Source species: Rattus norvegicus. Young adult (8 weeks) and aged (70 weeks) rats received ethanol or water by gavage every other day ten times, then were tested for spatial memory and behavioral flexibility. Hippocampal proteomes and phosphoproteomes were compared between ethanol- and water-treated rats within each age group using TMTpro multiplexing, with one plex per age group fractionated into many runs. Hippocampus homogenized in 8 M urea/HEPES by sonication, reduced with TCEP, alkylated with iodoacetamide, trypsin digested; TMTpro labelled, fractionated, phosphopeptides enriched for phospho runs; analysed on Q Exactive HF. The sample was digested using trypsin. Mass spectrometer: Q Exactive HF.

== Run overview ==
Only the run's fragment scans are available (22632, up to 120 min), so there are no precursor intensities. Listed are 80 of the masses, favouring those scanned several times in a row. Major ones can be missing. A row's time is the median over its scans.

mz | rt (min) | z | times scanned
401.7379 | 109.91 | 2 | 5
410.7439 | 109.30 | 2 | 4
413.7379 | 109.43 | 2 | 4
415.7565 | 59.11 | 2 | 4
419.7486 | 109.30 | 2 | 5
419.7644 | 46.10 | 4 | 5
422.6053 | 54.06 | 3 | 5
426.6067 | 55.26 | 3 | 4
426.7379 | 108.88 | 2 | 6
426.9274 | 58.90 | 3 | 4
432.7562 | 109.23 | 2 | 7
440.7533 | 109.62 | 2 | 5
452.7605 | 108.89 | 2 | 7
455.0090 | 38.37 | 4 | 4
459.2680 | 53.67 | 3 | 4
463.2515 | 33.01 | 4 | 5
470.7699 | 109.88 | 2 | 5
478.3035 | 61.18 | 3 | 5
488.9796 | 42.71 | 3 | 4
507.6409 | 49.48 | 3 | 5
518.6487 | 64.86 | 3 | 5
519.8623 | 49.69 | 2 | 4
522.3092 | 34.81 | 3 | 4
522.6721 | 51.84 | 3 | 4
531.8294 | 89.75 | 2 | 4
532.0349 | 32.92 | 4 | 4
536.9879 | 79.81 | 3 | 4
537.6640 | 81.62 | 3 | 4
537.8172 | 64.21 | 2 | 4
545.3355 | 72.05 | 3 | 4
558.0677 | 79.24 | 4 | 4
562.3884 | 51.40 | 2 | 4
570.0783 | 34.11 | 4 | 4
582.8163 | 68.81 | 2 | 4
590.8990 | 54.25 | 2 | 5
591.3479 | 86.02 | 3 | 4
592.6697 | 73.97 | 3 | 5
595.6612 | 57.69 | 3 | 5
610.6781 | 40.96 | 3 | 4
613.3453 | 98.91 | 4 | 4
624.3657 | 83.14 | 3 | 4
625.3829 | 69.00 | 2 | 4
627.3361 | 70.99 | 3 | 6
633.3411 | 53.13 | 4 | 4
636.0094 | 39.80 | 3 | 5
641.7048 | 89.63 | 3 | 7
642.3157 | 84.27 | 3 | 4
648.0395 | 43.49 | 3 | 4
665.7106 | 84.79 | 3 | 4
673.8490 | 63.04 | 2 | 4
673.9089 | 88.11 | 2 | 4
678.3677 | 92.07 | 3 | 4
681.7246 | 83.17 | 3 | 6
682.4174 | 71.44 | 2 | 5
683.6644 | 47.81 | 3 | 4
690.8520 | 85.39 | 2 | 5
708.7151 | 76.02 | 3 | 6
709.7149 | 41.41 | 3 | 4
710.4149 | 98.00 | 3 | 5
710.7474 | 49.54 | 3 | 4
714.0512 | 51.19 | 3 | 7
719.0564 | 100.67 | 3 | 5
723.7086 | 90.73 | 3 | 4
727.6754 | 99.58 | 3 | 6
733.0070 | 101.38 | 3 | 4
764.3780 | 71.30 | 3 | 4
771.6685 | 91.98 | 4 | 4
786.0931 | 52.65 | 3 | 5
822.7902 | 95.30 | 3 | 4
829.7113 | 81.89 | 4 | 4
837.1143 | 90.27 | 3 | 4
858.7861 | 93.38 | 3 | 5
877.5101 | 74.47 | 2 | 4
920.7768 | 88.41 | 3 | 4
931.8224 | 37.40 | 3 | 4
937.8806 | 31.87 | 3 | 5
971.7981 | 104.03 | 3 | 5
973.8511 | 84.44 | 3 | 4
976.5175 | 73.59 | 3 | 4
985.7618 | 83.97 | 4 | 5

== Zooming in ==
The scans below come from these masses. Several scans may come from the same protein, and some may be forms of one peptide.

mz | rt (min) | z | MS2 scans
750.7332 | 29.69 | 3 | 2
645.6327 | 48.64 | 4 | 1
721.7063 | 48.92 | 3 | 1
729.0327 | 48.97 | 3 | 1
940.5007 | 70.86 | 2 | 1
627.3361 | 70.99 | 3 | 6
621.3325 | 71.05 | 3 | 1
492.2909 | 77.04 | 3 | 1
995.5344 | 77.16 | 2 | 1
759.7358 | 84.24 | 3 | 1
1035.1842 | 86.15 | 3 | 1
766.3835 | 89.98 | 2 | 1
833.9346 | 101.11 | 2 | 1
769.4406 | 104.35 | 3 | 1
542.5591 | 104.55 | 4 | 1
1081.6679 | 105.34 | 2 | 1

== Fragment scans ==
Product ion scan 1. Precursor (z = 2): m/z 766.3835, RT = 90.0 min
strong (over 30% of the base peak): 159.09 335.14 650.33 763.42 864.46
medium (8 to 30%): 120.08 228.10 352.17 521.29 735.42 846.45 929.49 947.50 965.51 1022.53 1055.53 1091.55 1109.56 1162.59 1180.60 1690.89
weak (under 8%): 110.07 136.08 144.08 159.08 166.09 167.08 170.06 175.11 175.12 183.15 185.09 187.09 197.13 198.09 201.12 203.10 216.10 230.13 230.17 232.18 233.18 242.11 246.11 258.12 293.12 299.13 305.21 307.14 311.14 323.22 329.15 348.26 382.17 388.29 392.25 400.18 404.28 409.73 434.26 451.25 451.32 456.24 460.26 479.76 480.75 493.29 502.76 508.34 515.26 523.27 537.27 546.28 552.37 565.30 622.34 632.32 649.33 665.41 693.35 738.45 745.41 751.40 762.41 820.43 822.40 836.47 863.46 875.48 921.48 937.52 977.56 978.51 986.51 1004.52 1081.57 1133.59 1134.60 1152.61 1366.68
Sequence: (tmtpro)-SEEITTGSAWF (confidence 99%)
Peak assignments:
166.09  y1
352.17  y2
392.25  b1
521.29  b2
650.33  b3
763.42  b4
864.46  b5
965.51  b6
1022.53  b7
1109.56  b8
1180.60  b9
1366.68  b10
632.32  b3-H2O
745.41  b4-H2O
846.45  b5-H2O
947.50  b6-H2O
1004.52  b7-H2O
1091.55  b8-H2O
1162.59  b9-H2O
493.29  a2
622.34  a3
735.42  a4
836.47  a5
937.52  a6
1081.57  a8
1152.61  a9
159.08  int. TG
175.11  int. TT-CO
185.09  int. TT-H2O
198.09  int. GSA-H2O
203.10  int. TT
216.10  int. GSA
228.10  int. TGS-H2O
230.13  int. AW-CO
246.11  int. TGS
258.12  int. AW
120.08  immonium F
159.09  immonium W
305.21  intact tag

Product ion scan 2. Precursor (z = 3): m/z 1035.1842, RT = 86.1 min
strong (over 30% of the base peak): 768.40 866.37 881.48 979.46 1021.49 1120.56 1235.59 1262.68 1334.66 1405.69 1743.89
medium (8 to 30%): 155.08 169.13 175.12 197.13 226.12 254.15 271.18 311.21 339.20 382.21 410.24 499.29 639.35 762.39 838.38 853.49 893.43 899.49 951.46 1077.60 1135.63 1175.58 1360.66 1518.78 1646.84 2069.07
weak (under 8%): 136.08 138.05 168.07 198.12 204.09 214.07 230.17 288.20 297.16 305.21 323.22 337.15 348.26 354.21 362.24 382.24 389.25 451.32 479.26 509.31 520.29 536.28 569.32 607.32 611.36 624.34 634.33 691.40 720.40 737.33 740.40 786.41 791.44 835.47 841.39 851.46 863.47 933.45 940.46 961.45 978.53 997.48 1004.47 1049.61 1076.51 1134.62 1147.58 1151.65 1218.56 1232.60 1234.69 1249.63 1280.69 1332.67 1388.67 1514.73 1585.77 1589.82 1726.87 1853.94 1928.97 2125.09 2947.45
Sequence: (tmtpro)-GHS(ph)AEIPVGQPGALAVDVQMQNMTLR (confidence 70%)
Peak assignments:
175.12  y1
288.20  y2
389.25  y3
520.29  y4
634.33  y5
762.39  y6
893.43  y7
1021.49  y8
1120.56  y9
1235.59  y10
1334.66  y11
1405.69  y12
1518.78  y13
1589.82  y14
1646.84  y15
1743.89  y16
1928.97  y18
2125.09  y20
362.24  b1
499.29  b2
737.33  b4
866.37  b5
979.46  b6
1076.51  b7
1175.58  b8
1232.60  b9
1360.66  b10
1514.73  b12
1585.77  b13
271.18  y2-NH3
1004.47  y8-NH3
1218.56  y10-NH3
1388.67  y12-NH3
786.41  y14-H2O^2
1726.87  y16-NH3
1853.94  y17-H2O
639.35  b4-H3PO4
768.40  b5-H3PO4
881.48  b6-H3PO4
961.45  b6-H2O
978.53  b7-H3PO4
1077.60  b8-H3PO4
1134.62  b9-H3PO4
1262.68  b10-H3PO4
838.38  a5
951.46  a6
1147.58  a8
1332.67  a10
155.08  int. PG
169.13  int. PV-CO
197.13  int. PV
198.12  int. QP-CO
226.12  int. QP
254.15  int. PVG
339.20  int. PGAL
382.21  int. PVGQ
410.24  int. PGALA
479.26  int. PVGQP
509.31  int. PGALAV
536.28  int. PVGQPG
305.21  intact tag

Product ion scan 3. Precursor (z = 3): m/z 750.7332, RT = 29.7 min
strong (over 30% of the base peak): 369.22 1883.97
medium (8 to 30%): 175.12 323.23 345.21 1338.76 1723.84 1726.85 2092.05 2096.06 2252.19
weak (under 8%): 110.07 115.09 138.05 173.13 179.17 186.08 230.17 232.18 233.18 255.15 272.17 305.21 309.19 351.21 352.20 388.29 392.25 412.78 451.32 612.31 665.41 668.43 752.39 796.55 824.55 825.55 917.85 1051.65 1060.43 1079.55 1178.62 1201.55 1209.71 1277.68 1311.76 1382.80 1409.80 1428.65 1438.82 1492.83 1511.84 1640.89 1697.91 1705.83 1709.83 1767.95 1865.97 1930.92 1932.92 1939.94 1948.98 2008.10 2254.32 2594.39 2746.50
Sequence: (tmtpro)-SK(tmtpro)PEGTEATEGADPPR (confidence 90%)
Peak assignments:
175.12  y1
272.17  y2
369.22  y3
612.31  y6
392.25  b1
824.55  b2
412.78  b2^2
255.15  y2-NH3
351.21  y3-H2O
352.20  y3-NH3
1492.83  b9-NH3
796.55  a2
305.21  intact tag

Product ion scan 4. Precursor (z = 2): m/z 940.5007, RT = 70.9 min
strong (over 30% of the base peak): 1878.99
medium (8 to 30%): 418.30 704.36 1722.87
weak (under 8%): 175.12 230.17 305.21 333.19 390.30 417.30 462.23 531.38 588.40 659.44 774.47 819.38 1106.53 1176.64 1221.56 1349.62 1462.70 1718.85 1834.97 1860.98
Sequence: (tmtpro)-ILGADTSVDLEETGR (confidence 99%)
Peak assignments:
175.12  y1
333.19  y3
462.23  y4
704.36  y6
819.38  y7
1106.53  y10
1221.56  y11
1349.62  y13
1462.70  y14
418.30  b1
531.38  b2
588.40  b3
659.44  b4
774.47  b5
1176.64  b9
390.30  a1
305.21  intact tag

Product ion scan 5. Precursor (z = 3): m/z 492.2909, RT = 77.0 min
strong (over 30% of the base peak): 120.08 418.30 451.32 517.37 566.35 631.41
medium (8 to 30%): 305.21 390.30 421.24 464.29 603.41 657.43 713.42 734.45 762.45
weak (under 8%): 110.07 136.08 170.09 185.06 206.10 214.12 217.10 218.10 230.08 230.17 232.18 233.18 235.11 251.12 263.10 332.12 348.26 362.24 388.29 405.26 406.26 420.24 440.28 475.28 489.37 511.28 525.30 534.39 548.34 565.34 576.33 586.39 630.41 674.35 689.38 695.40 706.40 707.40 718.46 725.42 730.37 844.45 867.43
Sequence: (tmtpro)-LVNMFDK(tmtpro) (confidence 99%)
Peak assignments:
451.32  y1
566.35  y2
713.42  y3
844.45  y4
418.30  b1
517.37  b2
631.41  b3
762.45  b4
548.34  y2-H2O
695.40  y3-H2O
390.30  a1
489.37  a2
603.41  a3
734.45  a4
214.12  int. VN
235.11  int. FD-CO
263.10  int. FD
120.08  immonium F
305.21  intact tag

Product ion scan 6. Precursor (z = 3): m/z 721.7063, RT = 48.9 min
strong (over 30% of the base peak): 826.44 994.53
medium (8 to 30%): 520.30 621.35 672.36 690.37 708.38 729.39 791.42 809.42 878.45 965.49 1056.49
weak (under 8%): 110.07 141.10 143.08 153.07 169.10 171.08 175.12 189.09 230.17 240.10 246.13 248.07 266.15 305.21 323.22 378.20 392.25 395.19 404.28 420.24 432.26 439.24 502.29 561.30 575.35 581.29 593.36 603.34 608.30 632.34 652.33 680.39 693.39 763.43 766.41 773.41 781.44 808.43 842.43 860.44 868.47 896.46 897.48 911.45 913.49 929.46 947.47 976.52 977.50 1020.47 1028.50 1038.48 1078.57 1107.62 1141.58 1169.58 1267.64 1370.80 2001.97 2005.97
Sequence: (tmtpro)-SQTSTSC(cam)LPAPPAESVAR (confidence 99%)
Peak assignments:
175.12  y1
432.26  y4
561.30  y5
632.34  y6
729.39  y7
826.44  y8
897.48  y9
994.53  y10
1107.62  y11
1267.64  y12
392.25  b1
520.30  b2
621.35  b3
708.38  b4
896.46  b6
1056.49  b7
1169.58  b8
808.43  y8-H2O
976.52  y10-H2O
977.50  y10-NH3
502.29  b2-H2O
603.34  b3-H2O
690.37  b4-H2O
791.42  b5-H2O
878.45  b6-H2O
1038.48  b7-H2O
593.36  a3
680.39  a4
868.47  a6
1028.50  a7
1141.58  a8
141.10  int. PA-CO
169.10  int. PA
171.08  int. TS-H2O
189.09  int. TS
248.07  int. SC(cam)
266.15  int. PAP
395.19  int. PPAE
581.29  int. PPAESV
305.21  intact tag

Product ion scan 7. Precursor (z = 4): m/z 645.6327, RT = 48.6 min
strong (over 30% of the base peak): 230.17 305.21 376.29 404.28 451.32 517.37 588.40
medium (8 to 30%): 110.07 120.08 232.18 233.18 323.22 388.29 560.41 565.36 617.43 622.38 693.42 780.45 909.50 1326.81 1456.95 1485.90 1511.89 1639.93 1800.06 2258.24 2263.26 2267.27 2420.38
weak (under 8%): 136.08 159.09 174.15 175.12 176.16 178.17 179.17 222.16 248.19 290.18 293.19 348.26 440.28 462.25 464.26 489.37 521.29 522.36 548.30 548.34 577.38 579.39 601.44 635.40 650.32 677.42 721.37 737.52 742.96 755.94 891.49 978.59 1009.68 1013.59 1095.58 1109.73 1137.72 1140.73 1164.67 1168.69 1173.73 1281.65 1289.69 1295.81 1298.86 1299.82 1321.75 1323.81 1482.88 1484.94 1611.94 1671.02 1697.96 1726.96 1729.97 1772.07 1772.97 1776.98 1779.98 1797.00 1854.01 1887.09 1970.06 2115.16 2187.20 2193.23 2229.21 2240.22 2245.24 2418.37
Sequence: (tmtpro)-K(tmtpro)K(tmtpro)EWWESAGNK(tmtpro) (confidence 99%)
Peak assignments:
451.32  y1
565.36  y2
622.38  y3
693.42  y4
780.45  y5
909.50  y6
1095.58  y7
1281.65  y8
737.52  b1
1298.86  b3
1484.94  b4
1671.02  b5
1800.06  b6
1887.09  b7
548.34  y2-NH3
891.49  y6-H2O
1456.95  a4
1772.07  a6
159.09  immonium W
305.21  intact tag

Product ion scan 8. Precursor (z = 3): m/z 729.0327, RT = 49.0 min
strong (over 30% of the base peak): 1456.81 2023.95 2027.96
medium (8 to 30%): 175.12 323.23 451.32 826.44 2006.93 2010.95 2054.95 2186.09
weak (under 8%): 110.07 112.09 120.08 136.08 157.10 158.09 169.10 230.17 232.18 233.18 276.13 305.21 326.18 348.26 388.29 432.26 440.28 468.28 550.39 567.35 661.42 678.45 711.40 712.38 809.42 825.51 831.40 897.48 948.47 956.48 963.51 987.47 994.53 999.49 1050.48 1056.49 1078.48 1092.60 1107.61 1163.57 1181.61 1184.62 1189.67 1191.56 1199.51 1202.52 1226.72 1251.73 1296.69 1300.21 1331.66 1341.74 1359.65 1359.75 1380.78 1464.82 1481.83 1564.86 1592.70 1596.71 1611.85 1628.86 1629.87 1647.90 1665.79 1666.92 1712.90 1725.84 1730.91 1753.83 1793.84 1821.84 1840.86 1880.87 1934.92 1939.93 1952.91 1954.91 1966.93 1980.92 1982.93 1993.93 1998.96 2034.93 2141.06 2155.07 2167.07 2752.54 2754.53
Sequence: no peptide assigned

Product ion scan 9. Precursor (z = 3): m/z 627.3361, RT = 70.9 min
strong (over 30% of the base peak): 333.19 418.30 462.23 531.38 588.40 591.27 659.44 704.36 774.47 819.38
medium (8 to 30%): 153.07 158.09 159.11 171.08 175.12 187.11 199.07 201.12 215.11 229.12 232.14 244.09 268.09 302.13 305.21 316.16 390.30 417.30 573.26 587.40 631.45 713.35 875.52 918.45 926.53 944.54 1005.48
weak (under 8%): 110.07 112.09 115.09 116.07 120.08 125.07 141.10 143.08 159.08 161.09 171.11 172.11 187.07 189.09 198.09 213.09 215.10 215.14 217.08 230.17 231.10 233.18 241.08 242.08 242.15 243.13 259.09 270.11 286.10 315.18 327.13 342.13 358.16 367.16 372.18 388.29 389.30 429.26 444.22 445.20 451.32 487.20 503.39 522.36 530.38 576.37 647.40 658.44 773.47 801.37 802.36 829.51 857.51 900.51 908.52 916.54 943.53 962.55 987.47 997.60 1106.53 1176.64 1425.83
Same neutral mass as scan 4, at another charge and at about the same time. Shared peaks include scan 4's b5, b9, y1, y3, y4, y6, y7 and y10.
Sequence: (tmtpro)-ILGADTSVDLEETGR (confidence 99%)
Peak assignments:
175.12  y1
232.14  y2
333.19  y3
462.23  y4
591.27  y5
704.36  y6
819.38  y7
918.45  y8
1005.48  y9
1106.53  y10
418.30  b1
531.38  b2
588.40  b3
659.44  b4
774.47  b5
875.52  b6
962.55  b7
1176.64  b9
158.09  y1-NH3
215.11  y2-NH3
315.18  y3-H2O
316.16  y3-NH3
444.22  y4-H2O
445.20  y4-NH3
573.26  y5-H2O
801.37  y7-H2O
802.36  y7-NH3
987.47  y9-H2O
857.51  b6-H2O
944.54  b7-H2O
390.30  a1
503.39  a2
631.45  a4
159.08  int. TG
159.11  int. SV-CO
161.09  int. TS-CO
171.08  int. TS-H2O
171.11  int. LG
187.07  int. AD
187.11  int. SV
189.09  int. TS
199.07  int. DT-H2O
201.12  int. DL-CO
213.09  int. ET-H2O
215.10  int. VD
215.14  int. LE-CO
217.08  int. DT
229.12  int. DL
231.10  int. ET
241.08  int. EE-H2O
242.15  int. LGA
243.13  int. LE
244.09  int. GAD
259.09  int. EE
302.13  int. SVD
358.16  int. DLE
372.18  int. LEE
487.20  int. DLEE
112.09  immonium R-NH3
305.21  intact tag

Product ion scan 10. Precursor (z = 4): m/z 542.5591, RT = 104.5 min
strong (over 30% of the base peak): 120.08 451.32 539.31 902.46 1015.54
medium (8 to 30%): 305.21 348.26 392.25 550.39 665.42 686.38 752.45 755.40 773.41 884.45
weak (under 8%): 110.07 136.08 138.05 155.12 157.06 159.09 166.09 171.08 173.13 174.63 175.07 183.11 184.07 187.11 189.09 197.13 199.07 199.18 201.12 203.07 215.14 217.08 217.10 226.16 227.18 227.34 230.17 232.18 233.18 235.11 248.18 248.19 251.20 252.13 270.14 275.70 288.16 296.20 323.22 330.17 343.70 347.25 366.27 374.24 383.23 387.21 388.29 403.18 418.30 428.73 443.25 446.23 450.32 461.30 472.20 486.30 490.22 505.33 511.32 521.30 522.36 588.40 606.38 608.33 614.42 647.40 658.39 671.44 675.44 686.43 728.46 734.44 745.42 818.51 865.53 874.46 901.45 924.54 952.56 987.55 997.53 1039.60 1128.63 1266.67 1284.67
Sequence: (tmtpro)-SFFSEIISSISDVK(tmtpro) (confidence 99%)
Peak assignments:
451.32  y1
226.16  y1^2
550.39  y2
275.70  y2^2
665.42  y3
752.45  y4
865.53  y5
952.56  y6
1039.60  y7
392.25  b1
539.31  b2
686.38  b3
773.41  b4
902.46  b5
1015.54  b6
1128.63  b7
647.40  y3-H2O
734.44  y4-H2O
521.30  b2-H2O
755.40  b4-H2O
884.45  b5-H2O
997.53  b6-H2O
1284.67  b9-H2O
511.32  a2
658.39  a3
745.42  a4
874.46  a5
987.55  a6
157.06  int. SS-H2O
173.13  int. IS-CO
175.07  int. SS
183.11  int. IS-H2O
189.09  int. SE-CO
199.07  int. SE-H2O
199.18  int. II-CO
201.12  int. IS
203.07  int. SD
217.08  int. SE
217.10  int. FS-H2O
227.18  int. II
235.11  int. FS
270.14  int. ISS-H2O
288.16  int. ISS
330.17  int. SEI
403.18  int. SISD
443.25  int. SEII
120.08  immonium F
305.21  intact tag

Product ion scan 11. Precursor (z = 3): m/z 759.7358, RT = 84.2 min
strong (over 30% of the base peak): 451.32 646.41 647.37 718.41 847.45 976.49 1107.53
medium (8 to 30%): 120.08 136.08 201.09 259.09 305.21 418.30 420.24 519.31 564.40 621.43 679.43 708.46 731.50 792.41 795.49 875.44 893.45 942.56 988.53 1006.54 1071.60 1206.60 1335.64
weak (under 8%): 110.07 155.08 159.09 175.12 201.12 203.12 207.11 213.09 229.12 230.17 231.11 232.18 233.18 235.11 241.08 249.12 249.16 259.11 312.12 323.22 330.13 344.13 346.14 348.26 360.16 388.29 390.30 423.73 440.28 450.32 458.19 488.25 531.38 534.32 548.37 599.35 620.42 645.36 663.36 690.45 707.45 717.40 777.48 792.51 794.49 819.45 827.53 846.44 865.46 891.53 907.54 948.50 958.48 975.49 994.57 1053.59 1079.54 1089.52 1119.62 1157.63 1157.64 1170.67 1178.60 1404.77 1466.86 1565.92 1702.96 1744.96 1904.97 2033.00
Sequence: (tmtpro)-N(deam)VQAEEMVEFSSGLK(tmtpro) (confidence 99%)
Peak assignments:
451.32  y1
564.40  y2
621.43  y3
708.46  y4
795.49  y5
942.56  y6
1071.60  y7
1170.67  y8
420.24  b1
519.31  b2
647.37  b3
718.41  b4
847.45  b5
976.49  b6
1107.53  b7
1206.60  b8
1335.64  b9
690.45  y4-H2O
777.48  y5-H2O
1053.59  y7-H2O
958.48  b6-H2O
1089.52  b7-H2O
819.45  a5
948.50  a6
1079.54  a7
1178.60  a8
201.09  int. AE
201.12  int. VE-CO
203.12  int. MV-CO
207.11  int. FS-CO
229.12  int. VE
231.11  int. MV
235.11  int. FS
241.08  int. EE-H2O
259.09  int. EE
312.12  int. AEE-H2O
330.13  int. AEE
360.16  int. EMV
458.19  int. QAEE
120.08  immonium F
305.21  intact tag

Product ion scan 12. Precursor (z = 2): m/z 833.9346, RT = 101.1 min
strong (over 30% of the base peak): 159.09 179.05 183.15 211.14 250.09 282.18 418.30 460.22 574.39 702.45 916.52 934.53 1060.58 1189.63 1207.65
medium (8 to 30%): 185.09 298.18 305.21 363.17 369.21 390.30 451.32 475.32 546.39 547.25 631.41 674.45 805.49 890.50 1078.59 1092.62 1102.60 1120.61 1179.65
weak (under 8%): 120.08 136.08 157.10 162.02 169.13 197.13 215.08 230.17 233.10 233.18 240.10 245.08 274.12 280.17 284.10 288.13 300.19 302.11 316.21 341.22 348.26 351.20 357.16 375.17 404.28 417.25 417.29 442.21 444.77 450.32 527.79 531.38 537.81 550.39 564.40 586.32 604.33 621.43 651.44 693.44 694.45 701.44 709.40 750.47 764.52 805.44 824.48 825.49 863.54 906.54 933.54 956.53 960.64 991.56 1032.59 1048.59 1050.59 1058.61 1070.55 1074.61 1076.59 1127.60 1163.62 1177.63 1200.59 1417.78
Sequence: (tmtpro)-IGVGAMTWSPLAC(cam) (confidence 99%)
Peak assignments:
179.05  y1
250.09  y2
363.17  y3
460.22  y4
547.25  y5
418.30  b1
475.32  b2
574.39  b3
631.41  b4
702.45  b5
934.53  b7
1120.61  b8
1207.65  b9
1417.78  b11
442.21  y4-H2O
916.52  b7-H2O
1102.60  b8-H2O
1189.63  b9-H2O
390.30  a1
546.39  a3
674.45  a5
906.54  a7
1092.62  a8
1179.65  a9
157.10  int. GV
183.15  int. PL-CO
185.09  int. SP
211.14  int. PL
215.08  int. MT-H2O
233.10  int. MT
274.12  int. WS
280.17  int. SPL-H2O
282.18  int. PLA
288.13  int. TW
298.18  int. SPL
357.16  int. TWS-H2O
369.21  int. SPLA
375.17  int. TWS
159.09  immonium W
305.21  intact tag

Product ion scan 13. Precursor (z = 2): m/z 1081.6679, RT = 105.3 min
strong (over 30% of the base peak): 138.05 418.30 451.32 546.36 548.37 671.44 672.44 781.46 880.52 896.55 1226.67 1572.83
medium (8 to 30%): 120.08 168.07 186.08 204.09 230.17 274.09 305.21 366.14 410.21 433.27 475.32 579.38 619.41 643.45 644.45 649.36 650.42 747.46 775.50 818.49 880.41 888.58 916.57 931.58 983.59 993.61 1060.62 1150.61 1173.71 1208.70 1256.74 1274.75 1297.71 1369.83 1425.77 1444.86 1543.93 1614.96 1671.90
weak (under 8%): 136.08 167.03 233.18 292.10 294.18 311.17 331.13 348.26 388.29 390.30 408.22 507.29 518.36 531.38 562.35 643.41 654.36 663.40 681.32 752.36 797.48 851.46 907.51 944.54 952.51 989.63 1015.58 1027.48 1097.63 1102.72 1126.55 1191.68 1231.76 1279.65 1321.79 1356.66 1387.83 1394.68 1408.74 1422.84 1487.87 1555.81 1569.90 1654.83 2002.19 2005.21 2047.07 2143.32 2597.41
Sequence: (tmtpro)-LLTDALELTLGVAPK(tmtpro) (confidence 99%)
Peak assignments:
451.32  y1
548.37  y2
619.41  y3
775.50  y5
888.58  y6
989.63  y7
1102.72  y8
1231.76  y9
418.30  b1
531.38  b2
747.46  b4
818.49  b5
931.58  b6
1060.62  b7
1173.71  b8
1274.75  b9
1387.83  b10
1444.86  b11
1543.93  b12
1614.96  b13
1256.74  b9-H2O
1369.83  b10-H2O
390.30  a1
305.21  intact tag

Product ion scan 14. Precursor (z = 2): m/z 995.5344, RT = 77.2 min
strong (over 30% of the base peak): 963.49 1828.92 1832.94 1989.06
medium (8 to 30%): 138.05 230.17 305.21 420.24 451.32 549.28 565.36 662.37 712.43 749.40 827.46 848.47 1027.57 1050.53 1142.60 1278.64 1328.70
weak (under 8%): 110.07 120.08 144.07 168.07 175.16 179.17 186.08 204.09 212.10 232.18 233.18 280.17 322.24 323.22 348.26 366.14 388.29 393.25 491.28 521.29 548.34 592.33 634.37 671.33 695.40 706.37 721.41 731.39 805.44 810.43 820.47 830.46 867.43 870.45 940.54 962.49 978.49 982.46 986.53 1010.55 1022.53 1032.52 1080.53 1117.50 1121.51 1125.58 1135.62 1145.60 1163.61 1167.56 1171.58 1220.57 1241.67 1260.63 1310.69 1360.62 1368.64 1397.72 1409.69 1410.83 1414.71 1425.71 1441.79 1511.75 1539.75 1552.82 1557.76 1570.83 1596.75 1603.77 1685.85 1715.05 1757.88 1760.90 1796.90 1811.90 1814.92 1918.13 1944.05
Sequence: (tmtpro)-DEISVDSLDFNK(tmtpro) (confidence 99%)
Peak assignments:
451.32  y1
565.36  y2
712.43  y3
827.46  y4
940.54  y5
1027.57  y6
1142.60  y7
1241.67  y8
1328.70  y9
1441.79  y10
1570.83  y11
420.24  b1
549.28  b2
662.37  b3
749.40  b4
848.47  b5
963.49  b6
1050.53  b7
1163.61  b8
1278.64  b9
1425.71  b10
1539.75  b11
548.34  y2-NH3
695.40  y3-NH3
810.43  y4-NH3
1010.55  y6-NH3
1125.58  y7-NH3
1310.69  y9-H2O
1552.82  y11-H2O
731.39  b4-H2O
830.46  b5-H2O
1032.52  b7-H2O
1145.60  b8-H2O
1260.63  b9-H2O
521.29  a2
634.37  a3
721.41  a4
820.47  a5
1022.53  a7
1135.62  a8
1397.72  a10
1511.75  a11
986.53  prec-H2O^2
120.08  immonium F
305.21  intact tag

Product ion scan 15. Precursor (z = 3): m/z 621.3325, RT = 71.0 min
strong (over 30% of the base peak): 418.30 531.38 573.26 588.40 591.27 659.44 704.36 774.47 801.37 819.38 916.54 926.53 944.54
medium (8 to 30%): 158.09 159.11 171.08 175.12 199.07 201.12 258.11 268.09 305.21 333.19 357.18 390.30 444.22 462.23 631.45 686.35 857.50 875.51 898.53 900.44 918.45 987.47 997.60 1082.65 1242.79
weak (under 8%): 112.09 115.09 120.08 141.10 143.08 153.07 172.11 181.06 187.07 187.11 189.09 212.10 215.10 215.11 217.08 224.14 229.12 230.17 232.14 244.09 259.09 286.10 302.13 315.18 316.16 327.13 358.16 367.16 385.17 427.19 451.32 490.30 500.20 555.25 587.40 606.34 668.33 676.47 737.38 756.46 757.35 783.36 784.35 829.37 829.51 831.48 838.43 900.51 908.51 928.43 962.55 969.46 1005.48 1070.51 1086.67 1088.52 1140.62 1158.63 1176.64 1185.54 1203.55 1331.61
Sequence: none found

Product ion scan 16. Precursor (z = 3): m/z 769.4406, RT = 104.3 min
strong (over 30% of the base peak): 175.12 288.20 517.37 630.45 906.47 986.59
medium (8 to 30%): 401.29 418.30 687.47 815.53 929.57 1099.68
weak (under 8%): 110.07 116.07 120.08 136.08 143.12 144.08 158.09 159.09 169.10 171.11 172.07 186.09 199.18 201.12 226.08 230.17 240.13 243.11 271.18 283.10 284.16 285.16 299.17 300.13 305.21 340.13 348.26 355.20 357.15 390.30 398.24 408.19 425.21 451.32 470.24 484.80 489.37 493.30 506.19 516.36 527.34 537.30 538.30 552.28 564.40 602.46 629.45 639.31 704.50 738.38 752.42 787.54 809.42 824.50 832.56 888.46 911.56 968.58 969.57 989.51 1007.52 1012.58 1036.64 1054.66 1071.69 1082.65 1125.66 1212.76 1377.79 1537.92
Sequence: (tmtpro)-LVIGQNGILSTPAVSC(triox)IIR (confidence 90%)
Peak assignments:
175.12  y1
288.20  y2
401.29  y3
552.28  y4
639.31  y5
738.38  y6
809.42  y7
906.47  y8
1007.52  y9
418.30  b1
517.37  b2
630.45  b3
687.47  b4
815.53  b5
929.57  b6
986.59  b7
1099.68  b8
1212.76  b9
158.09  y1-NH3
271.18  y2-NH3
888.46  y8-H2O
989.51  y9-H2O
911.56  b6-H2O
968.58  b7-H2O
969.57  b7-NH3
1082.65  b8-NH3
390.30  a1
489.37  a2
602.46  a3
787.54  a5
1071.69  a8
143.12  int. IG-CO
144.08  int. NG-CO
169.10  int. PA
171.11  int. IG
172.07  int. NG
186.09  int. GQ
201.12  int. LS
243.11  int. QN
285.16  int. NGI
299.17  int. IGQ
300.13  int. GQN
355.20  int. PAVS
357.15  int. GQNG
398.24  int. VIGQ
506.19  int. PAVSC(triox)
305.21  intact tag

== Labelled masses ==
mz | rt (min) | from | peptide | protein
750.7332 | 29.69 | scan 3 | (tmtpro)-SK(tmtpro)PEGTEATEGADPPR | Cacna1b
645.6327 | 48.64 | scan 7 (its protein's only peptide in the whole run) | (tmtpro)-K(tmtpro)K(tmtpro)EWWESAGNK(tmtpro) | Arfgef3 (rests on one peptide)
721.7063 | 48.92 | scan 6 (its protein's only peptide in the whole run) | (tmtpro)-SQTSTSC(cam)LPAPPAESVAR | Apbb1 (rests on one peptide)
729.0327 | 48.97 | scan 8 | unlabelled | -
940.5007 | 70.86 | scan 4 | (tmtpro)-ILGADTSVDLEETGR | Atp5f1a
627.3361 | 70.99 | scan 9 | (tmtpro)-ILGADTSVDLEETGR | Atp5f1a
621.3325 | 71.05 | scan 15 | unlabelled | -
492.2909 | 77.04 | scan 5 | (tmtpro)-LVNMFDK(tmtpro) | Ric8a
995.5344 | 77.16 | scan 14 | (tmtpro)-DEISVDSLDFNK(tmtpro) | Ppp2r2a (or a close relative)
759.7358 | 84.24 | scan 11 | (tmtpro)-N(deam)VQAEEMVEFSSGLK(tmtpro) | Atp5f1a
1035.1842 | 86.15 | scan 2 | (tmtpro)-GHS(ph)AEIPVGQPGALAVDVQMQNMTLR (uncertain) | Cacna1b, if the peptide is right
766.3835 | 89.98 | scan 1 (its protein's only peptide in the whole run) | (tmtpro)-SEEITTGSAWF | Pea15 (rests on one peptide)
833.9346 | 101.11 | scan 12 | (tmtpro)-IGVGAMTWSPLAC(cam) | Kcnab2 (or a close relative)
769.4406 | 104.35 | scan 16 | (tmtpro)-LVIGQNGILSTPAVSC(triox)IIR | Pgm1
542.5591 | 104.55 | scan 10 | (tmtpro)-SFFSEIISSISDVK(tmtpro) | Ppp2r2a (or a close relative)
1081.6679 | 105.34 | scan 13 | (tmtpro)-LLTDALELTLGVAPK(tmtpro) | Ric8a

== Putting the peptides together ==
- Scans 4, 9 and 11: 2 peptides of ATP synthase F(1) complex subunit alpha, mitochondrial (Atp5f1a, P15999). These scans cover residues 59-73 and 89-103 of its 553 residues.
- Scans 5 and 13: 2 peptides of Chaperone Ric-8A (Ric8a, Q80ZG1). These scans cover residues 191-205 and 482-488 of its 530 residues.
- Scans 10 and 14: 2 peptides of Serine/threonine-protein phosphatase 2A 55 kDa regulatory subunit B alpha isoform (Ppp2r2a, P36876). These scans cover residues 279-292 and 406-417 of its 447 residues. Each could also come from a close relative.